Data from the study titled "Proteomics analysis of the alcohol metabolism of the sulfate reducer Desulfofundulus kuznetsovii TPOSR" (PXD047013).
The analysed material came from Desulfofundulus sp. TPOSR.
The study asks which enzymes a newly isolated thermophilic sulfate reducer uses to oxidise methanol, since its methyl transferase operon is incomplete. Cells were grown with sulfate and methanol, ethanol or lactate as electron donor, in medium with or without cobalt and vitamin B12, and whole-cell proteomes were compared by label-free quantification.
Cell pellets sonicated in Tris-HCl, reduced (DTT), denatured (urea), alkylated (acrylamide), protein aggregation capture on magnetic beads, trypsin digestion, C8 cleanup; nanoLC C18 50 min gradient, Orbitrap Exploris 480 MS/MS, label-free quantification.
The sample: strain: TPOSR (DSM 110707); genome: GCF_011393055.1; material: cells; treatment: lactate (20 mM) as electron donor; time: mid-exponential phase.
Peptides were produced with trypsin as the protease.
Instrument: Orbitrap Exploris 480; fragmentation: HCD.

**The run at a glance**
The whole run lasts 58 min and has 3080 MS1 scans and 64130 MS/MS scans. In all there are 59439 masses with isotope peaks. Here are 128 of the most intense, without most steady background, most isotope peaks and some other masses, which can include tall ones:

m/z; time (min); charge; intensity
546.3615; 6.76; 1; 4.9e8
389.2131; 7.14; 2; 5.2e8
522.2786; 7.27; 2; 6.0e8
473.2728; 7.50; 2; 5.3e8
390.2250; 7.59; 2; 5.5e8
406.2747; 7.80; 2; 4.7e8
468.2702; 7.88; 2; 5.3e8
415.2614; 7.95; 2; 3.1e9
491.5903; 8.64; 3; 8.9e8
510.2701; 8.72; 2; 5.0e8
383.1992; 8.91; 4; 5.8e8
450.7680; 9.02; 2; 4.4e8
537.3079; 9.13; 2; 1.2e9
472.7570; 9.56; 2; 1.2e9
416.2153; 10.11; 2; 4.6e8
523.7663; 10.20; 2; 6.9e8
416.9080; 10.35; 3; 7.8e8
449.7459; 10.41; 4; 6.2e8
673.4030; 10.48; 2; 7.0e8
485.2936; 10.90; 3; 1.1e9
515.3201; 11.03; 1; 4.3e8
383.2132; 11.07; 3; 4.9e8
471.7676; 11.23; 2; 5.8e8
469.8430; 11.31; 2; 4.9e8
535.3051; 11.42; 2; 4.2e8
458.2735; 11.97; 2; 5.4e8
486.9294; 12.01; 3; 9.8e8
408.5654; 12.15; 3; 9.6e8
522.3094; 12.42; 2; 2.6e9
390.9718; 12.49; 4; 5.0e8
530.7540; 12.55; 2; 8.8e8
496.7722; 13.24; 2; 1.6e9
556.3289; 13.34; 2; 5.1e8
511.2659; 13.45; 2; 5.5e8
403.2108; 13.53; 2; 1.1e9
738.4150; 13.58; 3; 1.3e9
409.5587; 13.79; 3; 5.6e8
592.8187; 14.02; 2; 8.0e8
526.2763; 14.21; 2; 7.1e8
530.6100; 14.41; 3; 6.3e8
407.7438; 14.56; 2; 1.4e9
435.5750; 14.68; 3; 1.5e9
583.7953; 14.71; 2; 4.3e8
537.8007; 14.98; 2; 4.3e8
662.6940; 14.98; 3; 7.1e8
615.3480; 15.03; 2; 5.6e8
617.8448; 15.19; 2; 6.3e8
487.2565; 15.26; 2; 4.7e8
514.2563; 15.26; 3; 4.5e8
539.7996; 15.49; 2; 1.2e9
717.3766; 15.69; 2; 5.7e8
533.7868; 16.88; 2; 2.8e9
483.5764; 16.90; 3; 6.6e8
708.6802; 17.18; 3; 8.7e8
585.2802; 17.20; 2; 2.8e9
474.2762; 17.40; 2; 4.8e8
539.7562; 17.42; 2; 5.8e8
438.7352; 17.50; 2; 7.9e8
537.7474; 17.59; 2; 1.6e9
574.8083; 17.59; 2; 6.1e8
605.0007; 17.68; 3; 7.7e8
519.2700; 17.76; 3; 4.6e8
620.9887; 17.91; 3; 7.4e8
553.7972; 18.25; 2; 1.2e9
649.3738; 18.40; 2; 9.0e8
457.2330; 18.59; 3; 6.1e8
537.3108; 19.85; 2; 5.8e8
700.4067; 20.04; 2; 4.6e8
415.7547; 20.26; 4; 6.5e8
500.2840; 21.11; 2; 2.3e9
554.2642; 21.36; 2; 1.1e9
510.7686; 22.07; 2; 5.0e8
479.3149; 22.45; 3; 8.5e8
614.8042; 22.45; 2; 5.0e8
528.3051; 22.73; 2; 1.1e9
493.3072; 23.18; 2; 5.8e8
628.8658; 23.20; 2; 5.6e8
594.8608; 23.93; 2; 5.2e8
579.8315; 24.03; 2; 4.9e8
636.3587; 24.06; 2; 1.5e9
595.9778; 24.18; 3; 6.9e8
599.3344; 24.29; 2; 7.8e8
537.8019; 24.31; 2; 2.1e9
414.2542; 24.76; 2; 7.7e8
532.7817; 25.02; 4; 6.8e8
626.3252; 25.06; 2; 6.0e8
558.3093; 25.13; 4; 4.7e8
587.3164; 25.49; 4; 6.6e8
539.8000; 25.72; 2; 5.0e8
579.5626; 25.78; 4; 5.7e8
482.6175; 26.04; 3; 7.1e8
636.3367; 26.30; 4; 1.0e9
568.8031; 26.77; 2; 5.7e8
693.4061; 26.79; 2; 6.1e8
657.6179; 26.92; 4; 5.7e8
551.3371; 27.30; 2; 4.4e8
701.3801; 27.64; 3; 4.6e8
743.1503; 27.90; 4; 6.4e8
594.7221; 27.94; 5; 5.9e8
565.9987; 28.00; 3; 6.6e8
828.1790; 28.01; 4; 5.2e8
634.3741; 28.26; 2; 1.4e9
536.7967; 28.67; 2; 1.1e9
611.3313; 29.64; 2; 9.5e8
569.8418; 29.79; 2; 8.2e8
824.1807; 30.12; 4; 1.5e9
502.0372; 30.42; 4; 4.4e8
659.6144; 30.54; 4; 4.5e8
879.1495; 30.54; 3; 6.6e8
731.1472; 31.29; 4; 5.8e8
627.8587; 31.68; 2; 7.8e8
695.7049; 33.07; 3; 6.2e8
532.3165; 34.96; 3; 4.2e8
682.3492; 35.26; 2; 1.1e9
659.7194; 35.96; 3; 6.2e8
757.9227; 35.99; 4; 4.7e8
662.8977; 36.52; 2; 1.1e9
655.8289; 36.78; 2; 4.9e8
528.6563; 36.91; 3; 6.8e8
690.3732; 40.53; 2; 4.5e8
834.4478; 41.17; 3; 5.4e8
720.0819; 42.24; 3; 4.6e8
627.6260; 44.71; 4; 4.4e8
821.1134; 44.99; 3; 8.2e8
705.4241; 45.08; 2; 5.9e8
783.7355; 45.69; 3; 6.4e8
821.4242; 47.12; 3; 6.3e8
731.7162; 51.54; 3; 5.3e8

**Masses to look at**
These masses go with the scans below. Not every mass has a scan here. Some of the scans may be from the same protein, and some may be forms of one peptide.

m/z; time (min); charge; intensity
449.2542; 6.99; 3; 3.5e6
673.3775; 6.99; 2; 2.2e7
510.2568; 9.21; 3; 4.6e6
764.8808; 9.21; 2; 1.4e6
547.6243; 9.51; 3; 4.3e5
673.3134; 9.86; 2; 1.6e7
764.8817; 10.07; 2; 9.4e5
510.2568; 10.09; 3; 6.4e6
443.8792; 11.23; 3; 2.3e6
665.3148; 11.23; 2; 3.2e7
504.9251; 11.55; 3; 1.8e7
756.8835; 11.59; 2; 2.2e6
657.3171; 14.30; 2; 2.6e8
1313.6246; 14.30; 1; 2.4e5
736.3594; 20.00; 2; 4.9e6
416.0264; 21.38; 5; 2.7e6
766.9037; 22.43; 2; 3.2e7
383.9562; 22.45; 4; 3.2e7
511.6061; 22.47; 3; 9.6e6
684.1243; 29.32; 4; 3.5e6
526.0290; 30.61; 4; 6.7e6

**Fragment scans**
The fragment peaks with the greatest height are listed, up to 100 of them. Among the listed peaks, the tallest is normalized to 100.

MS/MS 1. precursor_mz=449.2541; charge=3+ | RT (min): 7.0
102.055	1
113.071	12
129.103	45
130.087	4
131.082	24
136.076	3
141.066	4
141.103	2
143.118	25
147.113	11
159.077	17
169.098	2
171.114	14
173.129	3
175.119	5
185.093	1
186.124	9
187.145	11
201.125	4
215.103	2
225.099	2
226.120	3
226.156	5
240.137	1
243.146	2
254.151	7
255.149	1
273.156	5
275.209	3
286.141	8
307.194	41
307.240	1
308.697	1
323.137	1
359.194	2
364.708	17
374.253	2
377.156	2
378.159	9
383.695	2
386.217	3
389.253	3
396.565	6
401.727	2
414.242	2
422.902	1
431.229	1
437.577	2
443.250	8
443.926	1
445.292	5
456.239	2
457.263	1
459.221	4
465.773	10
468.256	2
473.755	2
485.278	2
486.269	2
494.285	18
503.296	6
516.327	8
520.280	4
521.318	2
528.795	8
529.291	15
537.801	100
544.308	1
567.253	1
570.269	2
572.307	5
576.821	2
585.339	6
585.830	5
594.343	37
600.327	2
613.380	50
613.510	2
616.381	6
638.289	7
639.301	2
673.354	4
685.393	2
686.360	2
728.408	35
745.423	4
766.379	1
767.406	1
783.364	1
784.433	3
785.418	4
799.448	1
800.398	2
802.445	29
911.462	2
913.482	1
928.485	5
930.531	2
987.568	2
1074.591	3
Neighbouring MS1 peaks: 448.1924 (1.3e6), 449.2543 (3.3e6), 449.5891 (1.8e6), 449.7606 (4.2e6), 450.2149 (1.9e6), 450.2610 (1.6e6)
Top hit: not identified

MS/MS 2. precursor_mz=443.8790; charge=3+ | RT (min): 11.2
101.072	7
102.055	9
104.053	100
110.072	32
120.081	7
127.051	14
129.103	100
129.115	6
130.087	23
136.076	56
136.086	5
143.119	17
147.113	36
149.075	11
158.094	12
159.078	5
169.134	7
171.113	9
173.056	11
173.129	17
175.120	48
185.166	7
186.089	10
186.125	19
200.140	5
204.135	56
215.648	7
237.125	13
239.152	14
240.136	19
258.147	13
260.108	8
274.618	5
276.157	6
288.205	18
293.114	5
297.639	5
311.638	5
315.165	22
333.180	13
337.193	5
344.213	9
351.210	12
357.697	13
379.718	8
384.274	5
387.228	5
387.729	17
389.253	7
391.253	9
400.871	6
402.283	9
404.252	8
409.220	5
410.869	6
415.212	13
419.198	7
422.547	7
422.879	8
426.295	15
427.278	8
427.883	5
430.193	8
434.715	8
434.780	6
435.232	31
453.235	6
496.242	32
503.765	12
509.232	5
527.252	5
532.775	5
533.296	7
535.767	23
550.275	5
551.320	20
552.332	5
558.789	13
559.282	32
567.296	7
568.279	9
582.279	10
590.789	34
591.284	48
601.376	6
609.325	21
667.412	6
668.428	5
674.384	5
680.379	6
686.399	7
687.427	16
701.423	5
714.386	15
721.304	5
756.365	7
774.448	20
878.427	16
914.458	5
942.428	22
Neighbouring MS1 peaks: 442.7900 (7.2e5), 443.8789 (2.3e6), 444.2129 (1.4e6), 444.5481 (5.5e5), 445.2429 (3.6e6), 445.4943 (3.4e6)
Top hit: MQKGEM(ox)LYEGK
Certainty: 99%
Also possible: none in contention
From: Phosphoribosylaminoimidazole-succinocarboxamide synthase (purC, A0A1M6IVI9, Desulfofundulus thermosubterraneus)
Annotated peaks: 101.07 is imm. Q; 102.06 is imm. E; 104.05 is imm. M; 129.10 is y1-H2O+; 130.09 is y1-NH3+; 136.08 is imm. Y; 147.11 is y1+; 186.09 is b3-NH3++; 186.13 is y2-H2O+; 204.14 is y2+; 260.11 is b2+; 315.17 is y3-H2O+; 333.18 is y3+; 422.55 is p-CH4SO+++; 422.88 is p-CH4SO+++ iso1; 496.24 is y4+; 503.77 is y9-CH4SO++; 527.25 is y9-NH3++; 535.77 is y9++; 590.79 is y10-H2O++; 591.28 is y10-NH3++; 609.33 is y5+; 721.30 is b6+; 756.37 is y6+; 878.43 is y8-CH4SO+; 942.43 is y8+

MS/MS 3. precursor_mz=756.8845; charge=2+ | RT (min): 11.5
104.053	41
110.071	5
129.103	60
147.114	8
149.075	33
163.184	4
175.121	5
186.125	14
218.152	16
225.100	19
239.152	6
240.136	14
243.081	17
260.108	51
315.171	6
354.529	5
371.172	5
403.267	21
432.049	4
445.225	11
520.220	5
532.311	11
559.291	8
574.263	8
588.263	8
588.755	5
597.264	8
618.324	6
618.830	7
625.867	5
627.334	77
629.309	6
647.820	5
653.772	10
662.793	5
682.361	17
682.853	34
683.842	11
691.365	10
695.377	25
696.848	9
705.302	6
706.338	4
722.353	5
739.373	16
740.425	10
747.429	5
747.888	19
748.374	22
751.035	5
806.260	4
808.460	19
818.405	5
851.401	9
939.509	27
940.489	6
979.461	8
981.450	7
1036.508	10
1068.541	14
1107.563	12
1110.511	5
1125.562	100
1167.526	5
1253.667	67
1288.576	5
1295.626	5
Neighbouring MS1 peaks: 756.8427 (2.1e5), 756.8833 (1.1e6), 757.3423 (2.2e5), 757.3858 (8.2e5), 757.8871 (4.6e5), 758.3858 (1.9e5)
Compared with scan 2, this peptide measures about 183.14 Da heavier. Shared peaks include that scan's b2+ and y1+. Shifted by that mass, divided by the ion's charge: that scan's y6+ to 939.51 (y8+ here), y8+ to 1125.56 (y10+ here), y9++ to 627.33 (y11++ here).
Top hit: MQKGEMLYEGKAK
Certainty: 99%
Also possible: none in contention
From: Phosphoribosylaminoimidazole-succinocarboxamide synthase (purC, A0A1M6IVI9, Desulfofundulus thermosubterraneus)
Annotated peaks: 104.05 is imm. M; 129.10 is y1-H2O+; 147.11 is y1+; 186.13 is internal-KG; 218.15 is y2+; 243.08 is b2-NH3+; 260.11 is b2+; 315.17 is internal-KGE; 371.17 is b3-NH3+; 403.27 is y4+; 445.23 is b4+; 532.31 is y5+; 574.26 is b5+; 618.32 is y11-H2O++; 618.83 is y11-NH3++; 627.33 is y11++; 682.36 is y12-H2O++; 682.85 is y12-NH3++; 683.84 is b12++; 691.37 is y12++; 695.38 is y6+; 705.30 is b6+; 747.89 is p-H2O++; 748.37 is p-NH3++; 808.46 is y7+; 818.41 is b7+; 939.51 is y8+; 981.45 is b8+; 1068.54 is y9+; 1107.56 is y10-H2O+; 1110.51 is b9+; 1125.56 is y10+; 1167.53 is b10+; 1253.67 is y11+; 1295.63 is b11+

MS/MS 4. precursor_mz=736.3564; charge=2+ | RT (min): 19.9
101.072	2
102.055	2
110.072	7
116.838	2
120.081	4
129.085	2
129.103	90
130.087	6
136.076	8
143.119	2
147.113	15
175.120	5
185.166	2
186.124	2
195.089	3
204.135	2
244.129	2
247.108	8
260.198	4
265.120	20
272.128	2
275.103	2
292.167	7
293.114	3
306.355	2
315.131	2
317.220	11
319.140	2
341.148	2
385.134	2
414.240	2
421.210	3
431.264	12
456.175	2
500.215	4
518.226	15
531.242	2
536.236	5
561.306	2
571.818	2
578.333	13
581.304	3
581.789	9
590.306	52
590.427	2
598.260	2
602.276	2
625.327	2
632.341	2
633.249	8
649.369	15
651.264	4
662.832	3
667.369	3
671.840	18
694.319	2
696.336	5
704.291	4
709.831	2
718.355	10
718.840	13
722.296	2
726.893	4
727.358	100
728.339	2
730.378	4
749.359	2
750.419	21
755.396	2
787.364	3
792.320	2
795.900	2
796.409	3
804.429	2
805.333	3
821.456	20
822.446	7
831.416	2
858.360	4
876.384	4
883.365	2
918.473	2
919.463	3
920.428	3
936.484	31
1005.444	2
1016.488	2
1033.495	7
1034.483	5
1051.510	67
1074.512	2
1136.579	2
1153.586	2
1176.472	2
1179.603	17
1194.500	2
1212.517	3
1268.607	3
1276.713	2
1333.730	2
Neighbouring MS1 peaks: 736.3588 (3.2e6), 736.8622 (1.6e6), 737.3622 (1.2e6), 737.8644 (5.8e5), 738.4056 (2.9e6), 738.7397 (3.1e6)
Top hit: EYKDDATAFNGLK
Certainty: 99%
Also possible: none in contention
From: Phosphoribosylaminoimidazole-succinocarboxamide synthase (purC, A0A1M6IVI9, Desulfofundulus thermosubterraneus)
Annotated peaks: 102.06 is a1+; 120.08 is imm. F; 129.10 is y1-H2O+; 130.09 is y1-NH3+; 136.08 is imm. Y; 147.11 is y1+; 244.13 is internal-KD; 260.20 is y2+; 265.12 is a2+; 275.10 is b2-H2O+; 292.17 is internal-YK; 293.11 is b2+; 317.22 is y3+; 319.14 is internal-FNG; 414.24 is y4-NH3+; 421.21 is b3+; 431.26 is y4+; 518.23 is b4-H2O+; 536.24 is b4+; 561.31 is y5-NH3+; 578.33 is y5+; 581.30 is y11-H2O++; 581.79 is y11-NH3++; 590.31 is y11++; 632.34 is y6-NH3+; 633.25 is b5-H2O+; 649.37 is y6+; 651.26 is b5+; 662.83 is y12-H2O++; 671.84 is y12++; 704.29 is b6-H2O+; 722.30 is b6+; 727.36 is p-H2O++; 750.42 is y7+; 804.43 is y8-NH3+; 805.33 is b7-H2O+; 821.46 is y8+; 876.38 is b8-H2O+; 918.47 is y9-H2O+; 919.46 is y9-NH3+; 936.48 is y9+; 1033.50 is y10-H2O+; 1034.48 is y10-NH3+; 1051.51 is y10+; 1179.60 is y11+; 1194.50 is b11-H2O+; 1212.52 is b11+

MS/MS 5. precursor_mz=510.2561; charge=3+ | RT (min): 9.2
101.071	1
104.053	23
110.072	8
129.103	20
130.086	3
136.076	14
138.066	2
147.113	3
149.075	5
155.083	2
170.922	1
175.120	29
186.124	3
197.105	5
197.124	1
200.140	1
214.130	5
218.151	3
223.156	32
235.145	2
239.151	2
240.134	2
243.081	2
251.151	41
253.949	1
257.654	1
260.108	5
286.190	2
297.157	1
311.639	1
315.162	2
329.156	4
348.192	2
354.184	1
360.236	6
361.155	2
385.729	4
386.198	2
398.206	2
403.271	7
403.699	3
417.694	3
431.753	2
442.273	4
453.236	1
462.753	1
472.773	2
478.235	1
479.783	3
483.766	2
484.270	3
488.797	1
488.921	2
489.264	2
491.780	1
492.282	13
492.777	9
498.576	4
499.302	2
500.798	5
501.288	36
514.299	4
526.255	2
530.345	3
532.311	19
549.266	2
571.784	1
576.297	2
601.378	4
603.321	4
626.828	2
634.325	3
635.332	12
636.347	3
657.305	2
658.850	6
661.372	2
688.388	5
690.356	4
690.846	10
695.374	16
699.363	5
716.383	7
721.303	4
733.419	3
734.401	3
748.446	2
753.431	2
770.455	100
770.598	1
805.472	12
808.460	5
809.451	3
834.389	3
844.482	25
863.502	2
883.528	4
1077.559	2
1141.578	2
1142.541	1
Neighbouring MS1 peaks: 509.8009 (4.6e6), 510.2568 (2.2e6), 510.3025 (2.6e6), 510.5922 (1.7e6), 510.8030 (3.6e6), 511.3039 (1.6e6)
Against scan 3, this peptide measures about 15.99 Da heavier. The peaks in common include that scan's b2+, y1+, y2+, y4+, y5+, y6+ and y7+. Shifted by that mass, divided by the ion's charge: that scan's b6+ to 721.30, b7+ to 834.39, y11++ to 635.33, y12++ to 699.36.
Top hit: MQKGEM(ox)LYEGKAK
Certainty: 99%
Also possible: none in contention
From: Phosphoribosylaminoimidazole-succinocarboxamide synthase (purC, A0A1M6IVI9, Desulfofundulus thermosubterraneus)
Annotated peaks: 101.07 is imm. Q; 104.05 is imm. M; 129.10 is y1-H2O+; 130.09 is y1-NH3+; 136.08 is imm. Y; 147.11 is y1+; 200.14 is y2-H2O+; 218.15 is y2+; 243.08 is b2-NH3+; 257.65 is y5-H2O++; 260.11 is b2+; 348.19 is y6++; 361.16 is b6++; 403.27 is y4+; 417.69 is b7++; 478.24 is internal-YEGK; 488.92 is p-CH4SO+++; 514.30 is y5-H2O+; 532.31 is y5+; 635.33 is y11++; 657.31 is b6-CH4SO+; 690.36 is y12-H2O++; 690.85 is y12-NH3++; 695.37 is y6+; 699.36 is y12++; 721.30 is b6+; 808.46 is y7+; 834.39 is b7+; 1077.56 is y10-CH4SO+

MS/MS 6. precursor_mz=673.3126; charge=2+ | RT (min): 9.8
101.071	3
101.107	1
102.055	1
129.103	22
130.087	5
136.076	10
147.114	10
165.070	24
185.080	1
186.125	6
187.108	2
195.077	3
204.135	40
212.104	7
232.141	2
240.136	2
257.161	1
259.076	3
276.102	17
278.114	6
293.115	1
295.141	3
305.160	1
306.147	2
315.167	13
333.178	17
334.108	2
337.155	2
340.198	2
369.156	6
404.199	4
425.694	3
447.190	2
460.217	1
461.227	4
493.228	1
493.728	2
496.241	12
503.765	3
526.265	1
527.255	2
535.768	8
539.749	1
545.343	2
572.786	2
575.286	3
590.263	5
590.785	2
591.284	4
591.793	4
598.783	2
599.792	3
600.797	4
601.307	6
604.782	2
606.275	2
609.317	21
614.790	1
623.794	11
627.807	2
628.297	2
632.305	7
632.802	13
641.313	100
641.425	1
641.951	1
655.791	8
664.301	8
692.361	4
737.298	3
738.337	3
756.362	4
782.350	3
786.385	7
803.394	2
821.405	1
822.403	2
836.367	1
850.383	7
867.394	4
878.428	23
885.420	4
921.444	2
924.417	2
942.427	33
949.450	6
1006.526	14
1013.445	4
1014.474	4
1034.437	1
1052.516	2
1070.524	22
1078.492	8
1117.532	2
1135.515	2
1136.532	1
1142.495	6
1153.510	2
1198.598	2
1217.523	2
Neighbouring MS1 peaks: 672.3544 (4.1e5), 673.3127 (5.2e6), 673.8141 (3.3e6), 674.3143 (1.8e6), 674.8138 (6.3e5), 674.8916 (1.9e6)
Compared with scan 2, the neutral mass is about 16.00 Da heavier. The peaks in common include scan 2's y1+, y2+, y3+, y4+, y6+, y8+ and y9++. Moved by the same mass: that scan's b2+ to 276.10, b6+ to 737.30.
Top hit: M(ox)QKGEM(ox)LYEGK
Certainty: 99%
Also possible: none in contention
From: Phosphoribosylaminoimidazole-succinocarboxamide synthase (purC, A0A1M6IVI9, Desulfofundulus thermosubterraneus)
Annotated peaks: 101.07 is imm. Q; 101.11 is imm. K; 102.06 is imm. E; 129.10 is y1-H2O+; 130.09 is y1-NH3+; 136.08 is imm. Y; 147.11 is y1+; 186.13 is y2-H2O+; 187.11 is y2-NH3+; 204.14 is y2+; 212.10 is b2-CH4SO+; 257.16 is internal-QK; 259.08 is b2-NH3+; 276.10 is b2+; 293.12 is internal-YE; 315.17 is y3-H2O+; 333.18 is y3+; 334.11 is internal-GEM(ox); 340.20 is b3-CH4SO+; 369.16 is b6++; 404.20 is b3+; 425.69 is b7++; 447.19 is internal-GEM(ox)L; 461.23 is b4+; 496.24 is y4+; 503.77 is y9-CH4SO++; 526.27 is b5-CH4SO+; 527.26 is y9-NH3++; 535.77 is y9++; 590.26 is b5+; 590.79 is y10-H2O++; 591.28 is y10-NH3++; 599.79 is y10++; 641.31 is p-CH4SO++; 664.30 is p-H2O++; 692.36 is y6-CH4SO+; 737.30 is b6+; 756.36 is y6+; 786.39 is b7-CH4SO+; 821.41 is y7-CH4SO+; 850.38 is b7+; 867.39 is y7-H2O+; 878.43 is y8-CH4SO+; 924.42 is y8-H2O+; 942.43 is y8+; 949.45 is b8-CH4SO+; 1006.53 is y9-CH4SO+; 1013.45 is b8+; 1052.52 is y9-H2O+; 1070.52 is y9+; 1078.49 is b9-CH4SO+; 1135.52 is b10-CH4SO+; 1142.50 is b9+; 1198.60 is y10+

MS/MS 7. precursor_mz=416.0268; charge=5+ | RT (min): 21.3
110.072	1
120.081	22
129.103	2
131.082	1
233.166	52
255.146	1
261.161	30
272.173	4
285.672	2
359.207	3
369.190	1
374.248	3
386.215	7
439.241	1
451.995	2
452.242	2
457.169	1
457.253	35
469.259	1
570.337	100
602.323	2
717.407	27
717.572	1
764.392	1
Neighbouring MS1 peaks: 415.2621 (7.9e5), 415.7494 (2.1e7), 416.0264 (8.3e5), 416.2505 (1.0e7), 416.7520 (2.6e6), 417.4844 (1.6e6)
Top hit: GTISGKGELNNKISAHFFR
Certainty: 60%
Also possible: none in contention
From: Phosphoribosylaminoimidazole-succinocarboxamide synthase (purC, A0A1M6IVI9, Desulfofundulus thermosubterraneus), if the peptide is right
Annotated peaks: 110.07 is imm. H; 120.08 is imm. F; 131.08 is a2+; 439.24 is y7++; 469.26 is y3+; 602.32 is y16+++; 764.39 is y6+

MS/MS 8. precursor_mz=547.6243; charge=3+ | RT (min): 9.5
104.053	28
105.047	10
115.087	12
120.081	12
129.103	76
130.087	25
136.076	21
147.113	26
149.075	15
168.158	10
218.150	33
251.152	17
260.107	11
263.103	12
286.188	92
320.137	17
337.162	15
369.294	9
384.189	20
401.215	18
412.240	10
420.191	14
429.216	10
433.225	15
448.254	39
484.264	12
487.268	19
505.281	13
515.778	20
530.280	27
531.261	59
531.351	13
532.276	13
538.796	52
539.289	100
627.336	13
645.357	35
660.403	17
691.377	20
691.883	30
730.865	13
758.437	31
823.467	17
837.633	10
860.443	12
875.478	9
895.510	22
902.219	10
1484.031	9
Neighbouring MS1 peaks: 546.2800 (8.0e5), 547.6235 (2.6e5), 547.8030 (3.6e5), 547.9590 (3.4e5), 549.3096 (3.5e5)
Compared with scan 3, this peptide measures about 128.10 Da heavier. Shared peaks include that scan's b2+ and y1+. Moved by the same mass, divided by the ion's charge: that scan's y5+ to 660.40 (y6+ here), y6+ to 823.47 (y7+ here), y11++ to 691.38 (y12++ here).
Top hit: MQKGEMLYEGKAKK
Certainty: 90%
Also possible: none in contention
From: Phosphoribosylaminoimidazole-succinocarboxamide synthase (purC, A0A1M6IVI9, Desulfofundulus thermosubterraneus)
Annotated peaks: 104.05 is imm. M; 129.10 is y1-H2O+; 130.09 is y1-NH3+; 136.08 is imm. Y; 147.11 is y1+; 260.11 is b2+; 412.24 is y7++; 627.34 is y11++; 660.40 is y6+; 691.38 is y12++; 691.88 is y12++ iso1; 823.47 is y7+

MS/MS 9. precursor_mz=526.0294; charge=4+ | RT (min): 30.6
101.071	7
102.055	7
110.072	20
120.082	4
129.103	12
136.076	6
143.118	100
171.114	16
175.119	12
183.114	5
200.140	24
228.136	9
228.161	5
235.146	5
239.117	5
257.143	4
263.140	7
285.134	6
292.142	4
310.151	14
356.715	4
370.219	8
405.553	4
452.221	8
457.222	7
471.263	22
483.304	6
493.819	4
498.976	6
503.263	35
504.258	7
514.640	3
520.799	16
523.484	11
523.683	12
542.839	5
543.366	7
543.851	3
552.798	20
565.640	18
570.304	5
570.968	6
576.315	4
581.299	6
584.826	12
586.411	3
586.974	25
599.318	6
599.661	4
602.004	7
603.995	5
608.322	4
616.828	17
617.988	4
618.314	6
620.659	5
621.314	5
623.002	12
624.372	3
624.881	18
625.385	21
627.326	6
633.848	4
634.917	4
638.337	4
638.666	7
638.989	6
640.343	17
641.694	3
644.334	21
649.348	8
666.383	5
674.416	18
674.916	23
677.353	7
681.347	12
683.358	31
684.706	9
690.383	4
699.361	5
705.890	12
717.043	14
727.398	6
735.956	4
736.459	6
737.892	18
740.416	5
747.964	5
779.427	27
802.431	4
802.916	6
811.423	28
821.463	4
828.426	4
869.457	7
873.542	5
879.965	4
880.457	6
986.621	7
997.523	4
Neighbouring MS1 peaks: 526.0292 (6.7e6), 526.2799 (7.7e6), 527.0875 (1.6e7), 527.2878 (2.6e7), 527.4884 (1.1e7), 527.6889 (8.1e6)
Top hit: GIATHFLEQVGD(me)REM(ox)LVR
Certainty: 65%
Also possible: GIATHFLEQVGDR(me)EM(ox)LVR 10%; GIATHFLEQVGDRE(me)M(ox)LVR 10%
Too few site-determining ions to place the modification firmly.
From: Phosphoribosylaminoimidazole-succinocarboxamide synthase (purC, A0A1M6IVI9, Desulfofundulus thermosubterraneus)
Annotated peaks, taking the likeliest candidate: 101.07 is imm. Q; 102.06 is imm. E; 110.07 is imm. H; 120.08 is imm. F; 143.12 is a2+; 171.11 is b2+; 175.12 is y1+; 292.14 is internal-ATH-H2O; 310.15 is internal-ATH; 457.22 is internal-ATHF; 471.26 is y8-CH4SO++; 503.26 is y8++; 520.80 is y9-CH4SO++; 552.80 is y9++; 584.83 is y10-CH4SO++; 586.97 is y14+++; 608.32 is y10-NH3++; 616.83 is y10++; 620.66 is y15+++; 627.33 is b6+; 644.33 is y16+++; 649.35 is y11-CH4SO++; 681.35 is y11++; 705.89 is y12-CH4SO++; 737.89 is y12++; 740.42 is b7+; 779.43 is y13-CH4SO++; 802.43 is y6-NH3+; 802.92 is y13-NH3++; 811.42 is y13++; 869.46 is b8+; 879.97 is y14++; 997.52 is b9+

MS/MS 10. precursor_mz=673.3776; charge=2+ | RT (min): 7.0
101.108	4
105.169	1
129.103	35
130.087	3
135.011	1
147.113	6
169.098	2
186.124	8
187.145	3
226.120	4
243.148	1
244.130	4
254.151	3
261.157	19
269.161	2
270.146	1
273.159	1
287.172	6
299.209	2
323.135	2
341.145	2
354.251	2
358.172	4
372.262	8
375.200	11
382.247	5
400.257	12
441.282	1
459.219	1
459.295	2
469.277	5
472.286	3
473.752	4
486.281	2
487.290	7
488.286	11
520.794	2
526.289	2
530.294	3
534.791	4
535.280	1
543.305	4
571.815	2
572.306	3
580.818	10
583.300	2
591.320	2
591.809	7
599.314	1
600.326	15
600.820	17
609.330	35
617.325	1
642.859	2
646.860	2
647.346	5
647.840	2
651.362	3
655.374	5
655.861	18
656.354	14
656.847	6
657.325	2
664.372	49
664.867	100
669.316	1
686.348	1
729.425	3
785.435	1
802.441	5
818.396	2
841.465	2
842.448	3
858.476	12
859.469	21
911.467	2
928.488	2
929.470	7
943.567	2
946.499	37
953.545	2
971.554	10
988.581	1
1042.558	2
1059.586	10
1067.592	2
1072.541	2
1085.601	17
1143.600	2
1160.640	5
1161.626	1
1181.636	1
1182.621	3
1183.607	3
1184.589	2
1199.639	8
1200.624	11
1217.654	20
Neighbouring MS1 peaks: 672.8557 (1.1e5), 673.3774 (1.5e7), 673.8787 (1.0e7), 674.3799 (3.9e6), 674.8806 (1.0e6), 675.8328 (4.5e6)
Top hit: KGTISGKGELNNK
Certainty: 99%
Also possible: none in contention
From: Phosphoribosylaminoimidazole-succinocarboxamide synthase (purC, A0A1M6IVI9, Desulfofundulus thermosubterraneus)
Annotated peaks: 101.11 is a1+; 129.10 is y1-H2O+; 130.09 is y1-NH3+; 147.11 is y1+; 169.10 is b2-NH3+; 186.12 is b2+; 243.15 is y2-H2O+; 244.13 is y2-NH3+; 261.16 is y2+; 269.16 is b3-H2O+; 270.15 is b3-NH3+; 273.16 is internal-SGK; 287.17 is b3+; 358.17 is y3-NH3+; 372.26 is a4+; 375.20 is y3+; 382.25 is b4-H2O+; 400.26 is b4+; 459.30 is a5+; 469.28 is b5-H2O+; 473.75 is y9++; 486.28 is b10++; 487.29 is b5+; 488.29 is y4+; 530.29 is y10++; 534.79 is b11-NH3++; 543.31 is b11++; 571.82 is y11-H2O++; 572.31 is y11-NH3++; 580.82 is y11++; 591.32 is b12-H2O++; 591.81 is b12-NH3++; 599.31 is y5-H2O+; 600.33 is b12++; 600.82 is y12-NH3++; 609.33 is y12++; 617.33 is y5+; 655.37 is b7-NH3+; 657.33 is y6-NH3+; 664.37 is p-H2O++; 664.87 is p-NH3++; 729.43 is b8+; 802.44 is y7+; 841.47 is y8-H2O+; 842.45 is y8-NH3+; 858.48 is b9+; 859.47 is y8+; 928.49 is y9-H2O+; 929.47 is y9-NH3+; 943.57 is a10+; 946.50 is y9+; 953.55 is b10-H2O+; 971.55 is b10+; 1042.56 is y10-NH3+; 1059.59 is y10+; 1067.59 is b11-H2O+; 1085.60 is b11+; 1143.60 is y11-NH3+; 1160.64 is y11+; 1181.64 is b12-H2O+; 1182.62 is b12-NH3+; 1199.64 is b12+; 1200.62 is y12-NH3+; 1217.65 is y12+

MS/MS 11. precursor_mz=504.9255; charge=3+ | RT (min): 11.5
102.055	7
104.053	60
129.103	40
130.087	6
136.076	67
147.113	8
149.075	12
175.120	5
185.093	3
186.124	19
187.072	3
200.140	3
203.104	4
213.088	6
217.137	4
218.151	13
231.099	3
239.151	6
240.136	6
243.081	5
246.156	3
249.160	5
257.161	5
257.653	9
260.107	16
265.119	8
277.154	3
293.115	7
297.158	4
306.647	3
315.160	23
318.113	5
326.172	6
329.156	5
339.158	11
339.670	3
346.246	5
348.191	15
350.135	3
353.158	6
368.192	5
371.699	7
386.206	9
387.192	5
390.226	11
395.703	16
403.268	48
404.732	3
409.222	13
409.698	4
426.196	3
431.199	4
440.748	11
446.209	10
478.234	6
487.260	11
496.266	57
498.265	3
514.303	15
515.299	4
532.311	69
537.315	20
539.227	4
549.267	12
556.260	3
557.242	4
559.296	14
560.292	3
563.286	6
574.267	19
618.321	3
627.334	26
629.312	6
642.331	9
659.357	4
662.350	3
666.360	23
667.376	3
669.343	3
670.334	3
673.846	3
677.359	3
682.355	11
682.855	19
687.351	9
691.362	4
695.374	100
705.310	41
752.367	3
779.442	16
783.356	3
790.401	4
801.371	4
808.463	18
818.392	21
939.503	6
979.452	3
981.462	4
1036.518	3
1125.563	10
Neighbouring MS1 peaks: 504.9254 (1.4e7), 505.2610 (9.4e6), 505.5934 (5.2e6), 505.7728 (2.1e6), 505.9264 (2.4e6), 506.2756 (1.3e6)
The same neutral mass as scan 3, in a different charge state and at about the same time. The peaks in common include that scan's y4+, y5+, y6+, y7+, y8+, y10+, y11++ and y12++.
Top hit: MQKGEMLYEGKAK
Certainty: 99%
Also possible: none in contention
From: Phosphoribosylaminoimidazole-succinocarboxamide synthase (purC, A0A1M6IVI9, Desulfofundulus thermosubterraneus)
Annotated peaks: 102.06 is imm. E; 104.05 is imm. M; 129.10 is y1-H2O+; 130.09 is y1-NH3+; 136.08 is imm. Y; 147.11 is y1+; 186.12 is internal-KG; 187.07 is internal-GE; 200.14 is y2-H2O+; 218.15 is y2+; 243.08 is b2-NH3+; 249.16 is internal-LY-CO; 257.16 is internal-QK; 257.65 is y5-H2O++; 260.11 is b2+; 265.12 is internal-YE-CO; 277.15 is internal-LY; 293.12 is internal-YE; 318.11 is internal-GEM; 346.25 is y3+; 348.19 is y6++; 350.14 is internal-YEG; 353.16 is b6++; 386.21 is internal-EGKA; 403.27 is y4+; 404.73 is y7++; 409.70 is b7++; 431.20 is internal-GEML; 446.21 is internal-KGEM; 478.23 is internal-YEGK; 514.30 is y5-H2O+; 532.31 is y5+; 556.26 is b5-H2O+; 557.24 is b5-NH3+; 563.29 is y10++; 574.27 is b5+; 627.33 is y11++; 677.36 is y6-H2O+; 682.36 is y12-H2O++; 682.86 is y12-NH3++; 691.36 is y12++; 695.37 is y6+; 705.31 is b6+; 790.40 is a7+; 801.37 is b7-NH3+; 808.46 is y7+; 818.39 is b7+; 939.50 is y8+; 981.46 is b8+; 1125.56 is y10+

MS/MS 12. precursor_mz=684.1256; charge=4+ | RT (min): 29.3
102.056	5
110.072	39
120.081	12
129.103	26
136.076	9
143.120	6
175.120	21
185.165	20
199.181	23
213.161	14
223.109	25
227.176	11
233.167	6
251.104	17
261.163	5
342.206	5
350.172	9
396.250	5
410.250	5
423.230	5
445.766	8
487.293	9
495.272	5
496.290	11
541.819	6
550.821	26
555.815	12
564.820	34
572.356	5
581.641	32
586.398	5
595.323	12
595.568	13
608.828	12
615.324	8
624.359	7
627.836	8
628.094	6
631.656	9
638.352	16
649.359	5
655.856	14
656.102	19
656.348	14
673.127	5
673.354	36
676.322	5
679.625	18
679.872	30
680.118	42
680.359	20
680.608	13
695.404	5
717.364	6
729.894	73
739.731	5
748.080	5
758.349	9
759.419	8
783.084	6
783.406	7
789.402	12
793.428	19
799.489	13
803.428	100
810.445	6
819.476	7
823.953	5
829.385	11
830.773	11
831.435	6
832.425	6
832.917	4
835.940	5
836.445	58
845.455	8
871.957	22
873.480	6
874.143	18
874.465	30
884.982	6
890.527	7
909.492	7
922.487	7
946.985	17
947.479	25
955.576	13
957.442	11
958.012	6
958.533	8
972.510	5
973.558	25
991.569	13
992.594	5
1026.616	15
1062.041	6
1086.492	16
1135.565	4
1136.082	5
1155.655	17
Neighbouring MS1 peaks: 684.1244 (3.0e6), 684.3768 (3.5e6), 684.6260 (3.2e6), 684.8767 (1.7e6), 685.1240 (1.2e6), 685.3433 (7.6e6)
Top hit: no peptide assigned

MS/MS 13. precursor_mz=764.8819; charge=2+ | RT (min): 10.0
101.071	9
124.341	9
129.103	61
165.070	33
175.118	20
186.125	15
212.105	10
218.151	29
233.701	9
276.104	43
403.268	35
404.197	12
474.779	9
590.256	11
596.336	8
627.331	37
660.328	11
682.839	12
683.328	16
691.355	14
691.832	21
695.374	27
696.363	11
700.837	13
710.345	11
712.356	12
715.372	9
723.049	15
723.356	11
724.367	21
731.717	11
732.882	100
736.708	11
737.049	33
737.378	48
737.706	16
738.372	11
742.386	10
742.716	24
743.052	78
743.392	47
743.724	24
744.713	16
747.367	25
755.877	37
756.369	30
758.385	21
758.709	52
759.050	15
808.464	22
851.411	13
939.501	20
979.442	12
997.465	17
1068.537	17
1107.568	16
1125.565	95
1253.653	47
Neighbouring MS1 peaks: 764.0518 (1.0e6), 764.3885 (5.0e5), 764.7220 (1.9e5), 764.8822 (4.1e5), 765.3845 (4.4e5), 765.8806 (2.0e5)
Same neutral mass as scan 5, at another charge. A modification may sit on another residue here, which would move the fragments between the two sites. The peaks in common include that scan's y2+, y4+, y6+ and y7+.
Top hit: M(ox)QKGEMLYEGKAK
Certainty: 99%
Also possible: none in contention
From: Phosphoribosylaminoimidazole-succinocarboxamide synthase (purC, A0A1M6IVI9, Desulfofundulus thermosubterraneus)
Annotated peaks: 101.07 is imm. Q; 129.10 is y1-H2O+; 212.11 is b2-CH4SO+; 218.15 is y2+; 276.10 is b2+; 403.27 is y4+; 404.20 is b3+; 590.26 is b5+; 627.33 is y11++; 682.84 is y12-NH3++; 691.36 is y12++; 691.83 is b12++; 695.37 is y6+; 732.88 is p-CH4SO++; 755.88 is p-H2O++; 756.37 is p-NH3++; 808.46 is y7+; 939.50 is y8+; 979.44 is b8-H2O+; 997.47 is b8+; 1068.54 is y9+; 1107.57 is y10-H2O+; 1125.57 is y10+; 1253.65 is y11+

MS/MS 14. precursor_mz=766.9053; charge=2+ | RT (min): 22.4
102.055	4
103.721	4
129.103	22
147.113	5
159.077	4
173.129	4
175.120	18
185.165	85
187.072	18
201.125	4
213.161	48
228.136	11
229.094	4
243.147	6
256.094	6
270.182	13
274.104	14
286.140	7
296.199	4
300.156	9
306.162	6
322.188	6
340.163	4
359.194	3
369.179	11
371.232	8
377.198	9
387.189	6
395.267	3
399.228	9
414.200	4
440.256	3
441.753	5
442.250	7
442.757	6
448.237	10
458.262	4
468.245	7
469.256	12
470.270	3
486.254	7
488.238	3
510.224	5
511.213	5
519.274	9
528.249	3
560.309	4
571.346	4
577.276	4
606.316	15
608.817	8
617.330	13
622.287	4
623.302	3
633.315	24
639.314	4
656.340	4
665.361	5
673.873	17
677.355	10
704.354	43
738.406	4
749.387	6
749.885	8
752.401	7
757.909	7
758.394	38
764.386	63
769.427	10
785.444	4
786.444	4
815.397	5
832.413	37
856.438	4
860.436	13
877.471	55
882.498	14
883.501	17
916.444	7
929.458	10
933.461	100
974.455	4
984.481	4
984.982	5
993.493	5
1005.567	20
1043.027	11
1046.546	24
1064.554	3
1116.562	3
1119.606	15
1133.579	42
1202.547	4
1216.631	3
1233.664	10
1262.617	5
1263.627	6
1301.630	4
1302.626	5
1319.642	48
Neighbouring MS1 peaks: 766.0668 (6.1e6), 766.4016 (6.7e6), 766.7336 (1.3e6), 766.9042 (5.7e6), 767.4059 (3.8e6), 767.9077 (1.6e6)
Top hit: GELNNKISAHFFR
Certainty: 99%
Also possible: none in contention
From: Phosphoribosylaminoimidazole-succinocarboxamide synthase (purC, A0A1M6IVI9, Desulfofundulus thermosubterraneus)
Annotated peaks: 102.06 is imm. E; 159.08 is a2+; 175.12 is y1+; 187.07 is b2+; 300.16 is b3+; 322.19 is y2+; 414.20 is b4+; 469.26 is y3+; 470.27 is internal-LNNK; 511.21 is b5-NH3+; 528.25 is b5+; 560.31 is y9++; 606.32 is y4+; 608.82 is y10-NH3++; 617.33 is y10++; 639.31 is b6-NH3+; 656.34 is b6+; 665.36 is y11-NH3++; 673.87 is y11++; 677.36 is y5+; 752.40 is b7-NH3+; 758.39 is p-NH3++; 764.39 is y6+; 769.43 is b7+; 860.44 is y7-NH3+; 877.47 is y7+; 1005.57 is y8+; 1046.55 is b10-H2O+; 1064.55 is b10+; 1119.61 is y9+; 1216.63 is y10-NH3+; 1233.66 is y10+

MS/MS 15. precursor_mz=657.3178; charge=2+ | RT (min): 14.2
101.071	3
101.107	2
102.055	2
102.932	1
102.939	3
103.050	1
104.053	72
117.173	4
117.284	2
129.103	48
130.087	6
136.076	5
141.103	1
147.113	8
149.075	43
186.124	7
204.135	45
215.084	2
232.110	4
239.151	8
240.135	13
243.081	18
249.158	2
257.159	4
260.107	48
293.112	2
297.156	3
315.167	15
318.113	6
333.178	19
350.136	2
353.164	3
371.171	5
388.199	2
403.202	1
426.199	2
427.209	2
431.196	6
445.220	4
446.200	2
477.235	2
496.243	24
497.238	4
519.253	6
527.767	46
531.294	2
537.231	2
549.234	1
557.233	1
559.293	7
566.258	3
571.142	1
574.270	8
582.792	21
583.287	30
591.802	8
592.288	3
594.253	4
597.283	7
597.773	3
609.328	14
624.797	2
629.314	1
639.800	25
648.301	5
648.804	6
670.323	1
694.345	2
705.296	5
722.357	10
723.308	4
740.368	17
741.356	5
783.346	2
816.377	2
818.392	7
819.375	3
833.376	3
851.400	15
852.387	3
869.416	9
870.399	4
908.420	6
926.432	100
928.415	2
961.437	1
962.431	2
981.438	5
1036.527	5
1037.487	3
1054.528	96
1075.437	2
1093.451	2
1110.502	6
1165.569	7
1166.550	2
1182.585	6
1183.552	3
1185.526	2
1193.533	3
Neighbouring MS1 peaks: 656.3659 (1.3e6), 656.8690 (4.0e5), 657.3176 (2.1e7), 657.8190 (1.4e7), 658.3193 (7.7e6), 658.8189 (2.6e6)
Compared with scan 2, the neutral mass is about 15.99 Da lighter. Shared peaks include scan 2's b2+, y1+, y2+, y3+, y4+ and y5+. Shifted by that mass, divided by the ion's charge: that scan's y6+ to 740.37, y8+ to 926.43, y9++ to 527.77.
Top hit: MQKGEMLYEGK
Certainty: 99%
Also possible: none in contention
From: Phosphoribosylaminoimidazole-succinocarboxamide synthase (purC, A0A1M6IVI9, Desulfofundulus thermosubterraneus)
Annotated peaks: 101.07 is imm. Q; 101.11 is imm. K; 102.06 is imm. E; 104.05 is imm. M; 129.10 is y1-H2O+; 130.09 is y1-NH3+; 136.08 is imm. Y; 147.11 is y1+; 186.12 is y2-H2O+; 204.14 is y2+; 232.11 is a2+; 243.08 is b2-NH3+; 257.16 is internal-QK; 260.11 is b2+; 293.11 is internal-YE; 315.17 is y3-H2O+; 318.11 is internal-GEM; 333.18 is y3+; 350.14 is internal-YEG; 388.20 is b3+; 426.20 is y7-H2O++; 427.21 is b4-H2O+; 431.20 is internal-GEML; 445.22 is b4+; 496.24 is y4+; 519.25 is y9-NH3++; 527.77 is y9++; 574.27 is b5+; 582.79 is y10-H2O++; 583.29 is y10-NH3++; 591.80 is y10++; 609.33 is y5+; 648.80 is p-NH3++; 722.36 is y6-H2O+; 740.37 is y6+; 818.39 is b7+; 851.40 is y7-H2O+; 852.39 is y7-NH3+; 869.42 is y7+; 908.42 is y8-H2O+; 926.43 is y8+; 1036.53 is y9-H2O+; 1054.53 is y9+; 1110.50 is b9+; 1165.57 is y10-NH3+; 1182.59 is y10+

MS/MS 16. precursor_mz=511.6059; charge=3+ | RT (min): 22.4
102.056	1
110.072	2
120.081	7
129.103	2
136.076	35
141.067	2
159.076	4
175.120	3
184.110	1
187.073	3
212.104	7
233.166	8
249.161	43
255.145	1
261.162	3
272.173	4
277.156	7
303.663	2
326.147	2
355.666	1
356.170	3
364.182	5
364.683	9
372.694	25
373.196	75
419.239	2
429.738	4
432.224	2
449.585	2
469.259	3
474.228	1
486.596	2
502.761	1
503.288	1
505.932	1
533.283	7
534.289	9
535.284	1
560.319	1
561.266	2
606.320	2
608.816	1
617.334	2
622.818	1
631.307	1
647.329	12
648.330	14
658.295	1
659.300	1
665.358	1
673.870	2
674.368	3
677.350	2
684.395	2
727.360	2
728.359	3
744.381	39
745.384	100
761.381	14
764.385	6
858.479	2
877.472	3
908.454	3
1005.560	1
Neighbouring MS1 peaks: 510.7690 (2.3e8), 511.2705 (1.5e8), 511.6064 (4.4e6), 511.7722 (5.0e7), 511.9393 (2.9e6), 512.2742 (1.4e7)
The same neutral mass as scan 14, in a different charge state and at about the same time. The peaks in common include scan 14's y4+, y5+, y6+, y7+, y8+, y9++, y10++ and y11++.
Top hit: GELNNKISAHFFR
Certainty: 90%
Also possible: none in contention
From: Phosphoribosylaminoimidazole-succinocarboxamide synthase (purC, A0A1M6IVI9, Desulfofundulus thermosubterraneus)
Annotated peaks: 102.06 is imm. E; 110.07 is imm. H; 120.08 is imm. F; 159.08 is a2+; 175.12 is y1+; 187.07 is b2+; 303.66 is y4++; 449.59 is y11+++; 469.26 is y3+; 503.29 is y8++; 505.93 is p-NH3+++; 560.32 is y9++; 606.32 is y4+; 608.82 is y10-NH3++; 617.33 is y10++; 665.36 is y11-NH3++; 673.87 is y11++; 677.35 is y5+; 764.39 is y6+; 877.47 is y7+; 1005.56 is y8+

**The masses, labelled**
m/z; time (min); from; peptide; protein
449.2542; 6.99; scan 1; unknown; -
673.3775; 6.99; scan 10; KGTISGKGELNNK; purC
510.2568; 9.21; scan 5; MQKGEM(ox)LYEGKAK; purC
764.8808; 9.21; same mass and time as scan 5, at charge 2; MQKGEM(ox)LYEGKAK; purC
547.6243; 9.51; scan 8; MQKGEMLYEGKAKK; purC
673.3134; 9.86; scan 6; M(ox)QKGEM(ox)LYEGK; purC
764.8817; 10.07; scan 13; M(ox)QKGEMLYEGKAK; purC
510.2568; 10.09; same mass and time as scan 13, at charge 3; M(ox)QKGEMLYEGKAK; purC
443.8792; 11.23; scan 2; MQKGEM(ox)LYEGK; purC
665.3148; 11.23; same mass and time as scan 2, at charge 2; MQKGEM(ox)LYEGK; purC
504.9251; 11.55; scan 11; MQKGEMLYEGKAK; purC
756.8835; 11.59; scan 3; MQKGEMLYEGKAK; purC
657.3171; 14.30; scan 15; MQKGEMLYEGK; purC
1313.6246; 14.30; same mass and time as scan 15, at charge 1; MQKGEMLYEGK; purC
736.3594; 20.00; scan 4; EYKDDATAFNGLK; purC
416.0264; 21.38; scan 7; GTISGKGELNNKISAHFFR (uncertain); purC, if the peptide is right
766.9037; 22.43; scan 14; GELNNKISAHFFR; purC
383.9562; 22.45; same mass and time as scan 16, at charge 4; GELNNKISAHFFR; purC
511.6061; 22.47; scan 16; GELNNKISAHFFR; purC
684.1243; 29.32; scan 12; unknown; -
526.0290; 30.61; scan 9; GIATHFLEQVGD(me)REM(ox)LVR (site uncertain); purC

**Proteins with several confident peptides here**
- Scans 2, 3, 4, 5, 6, 8, 9, 10, 11, 13, 14, 15 and 16: 7 peptides of Phosphoribosylaminoimidazole-succinocarboxamide synthase (purC, A0A1M6IVI9, Desulfofundulus thermosubterraneus). These scans cover residues 1-14, 27-59 and 65-82 of its 234 residues. Scan 7 may belong here too.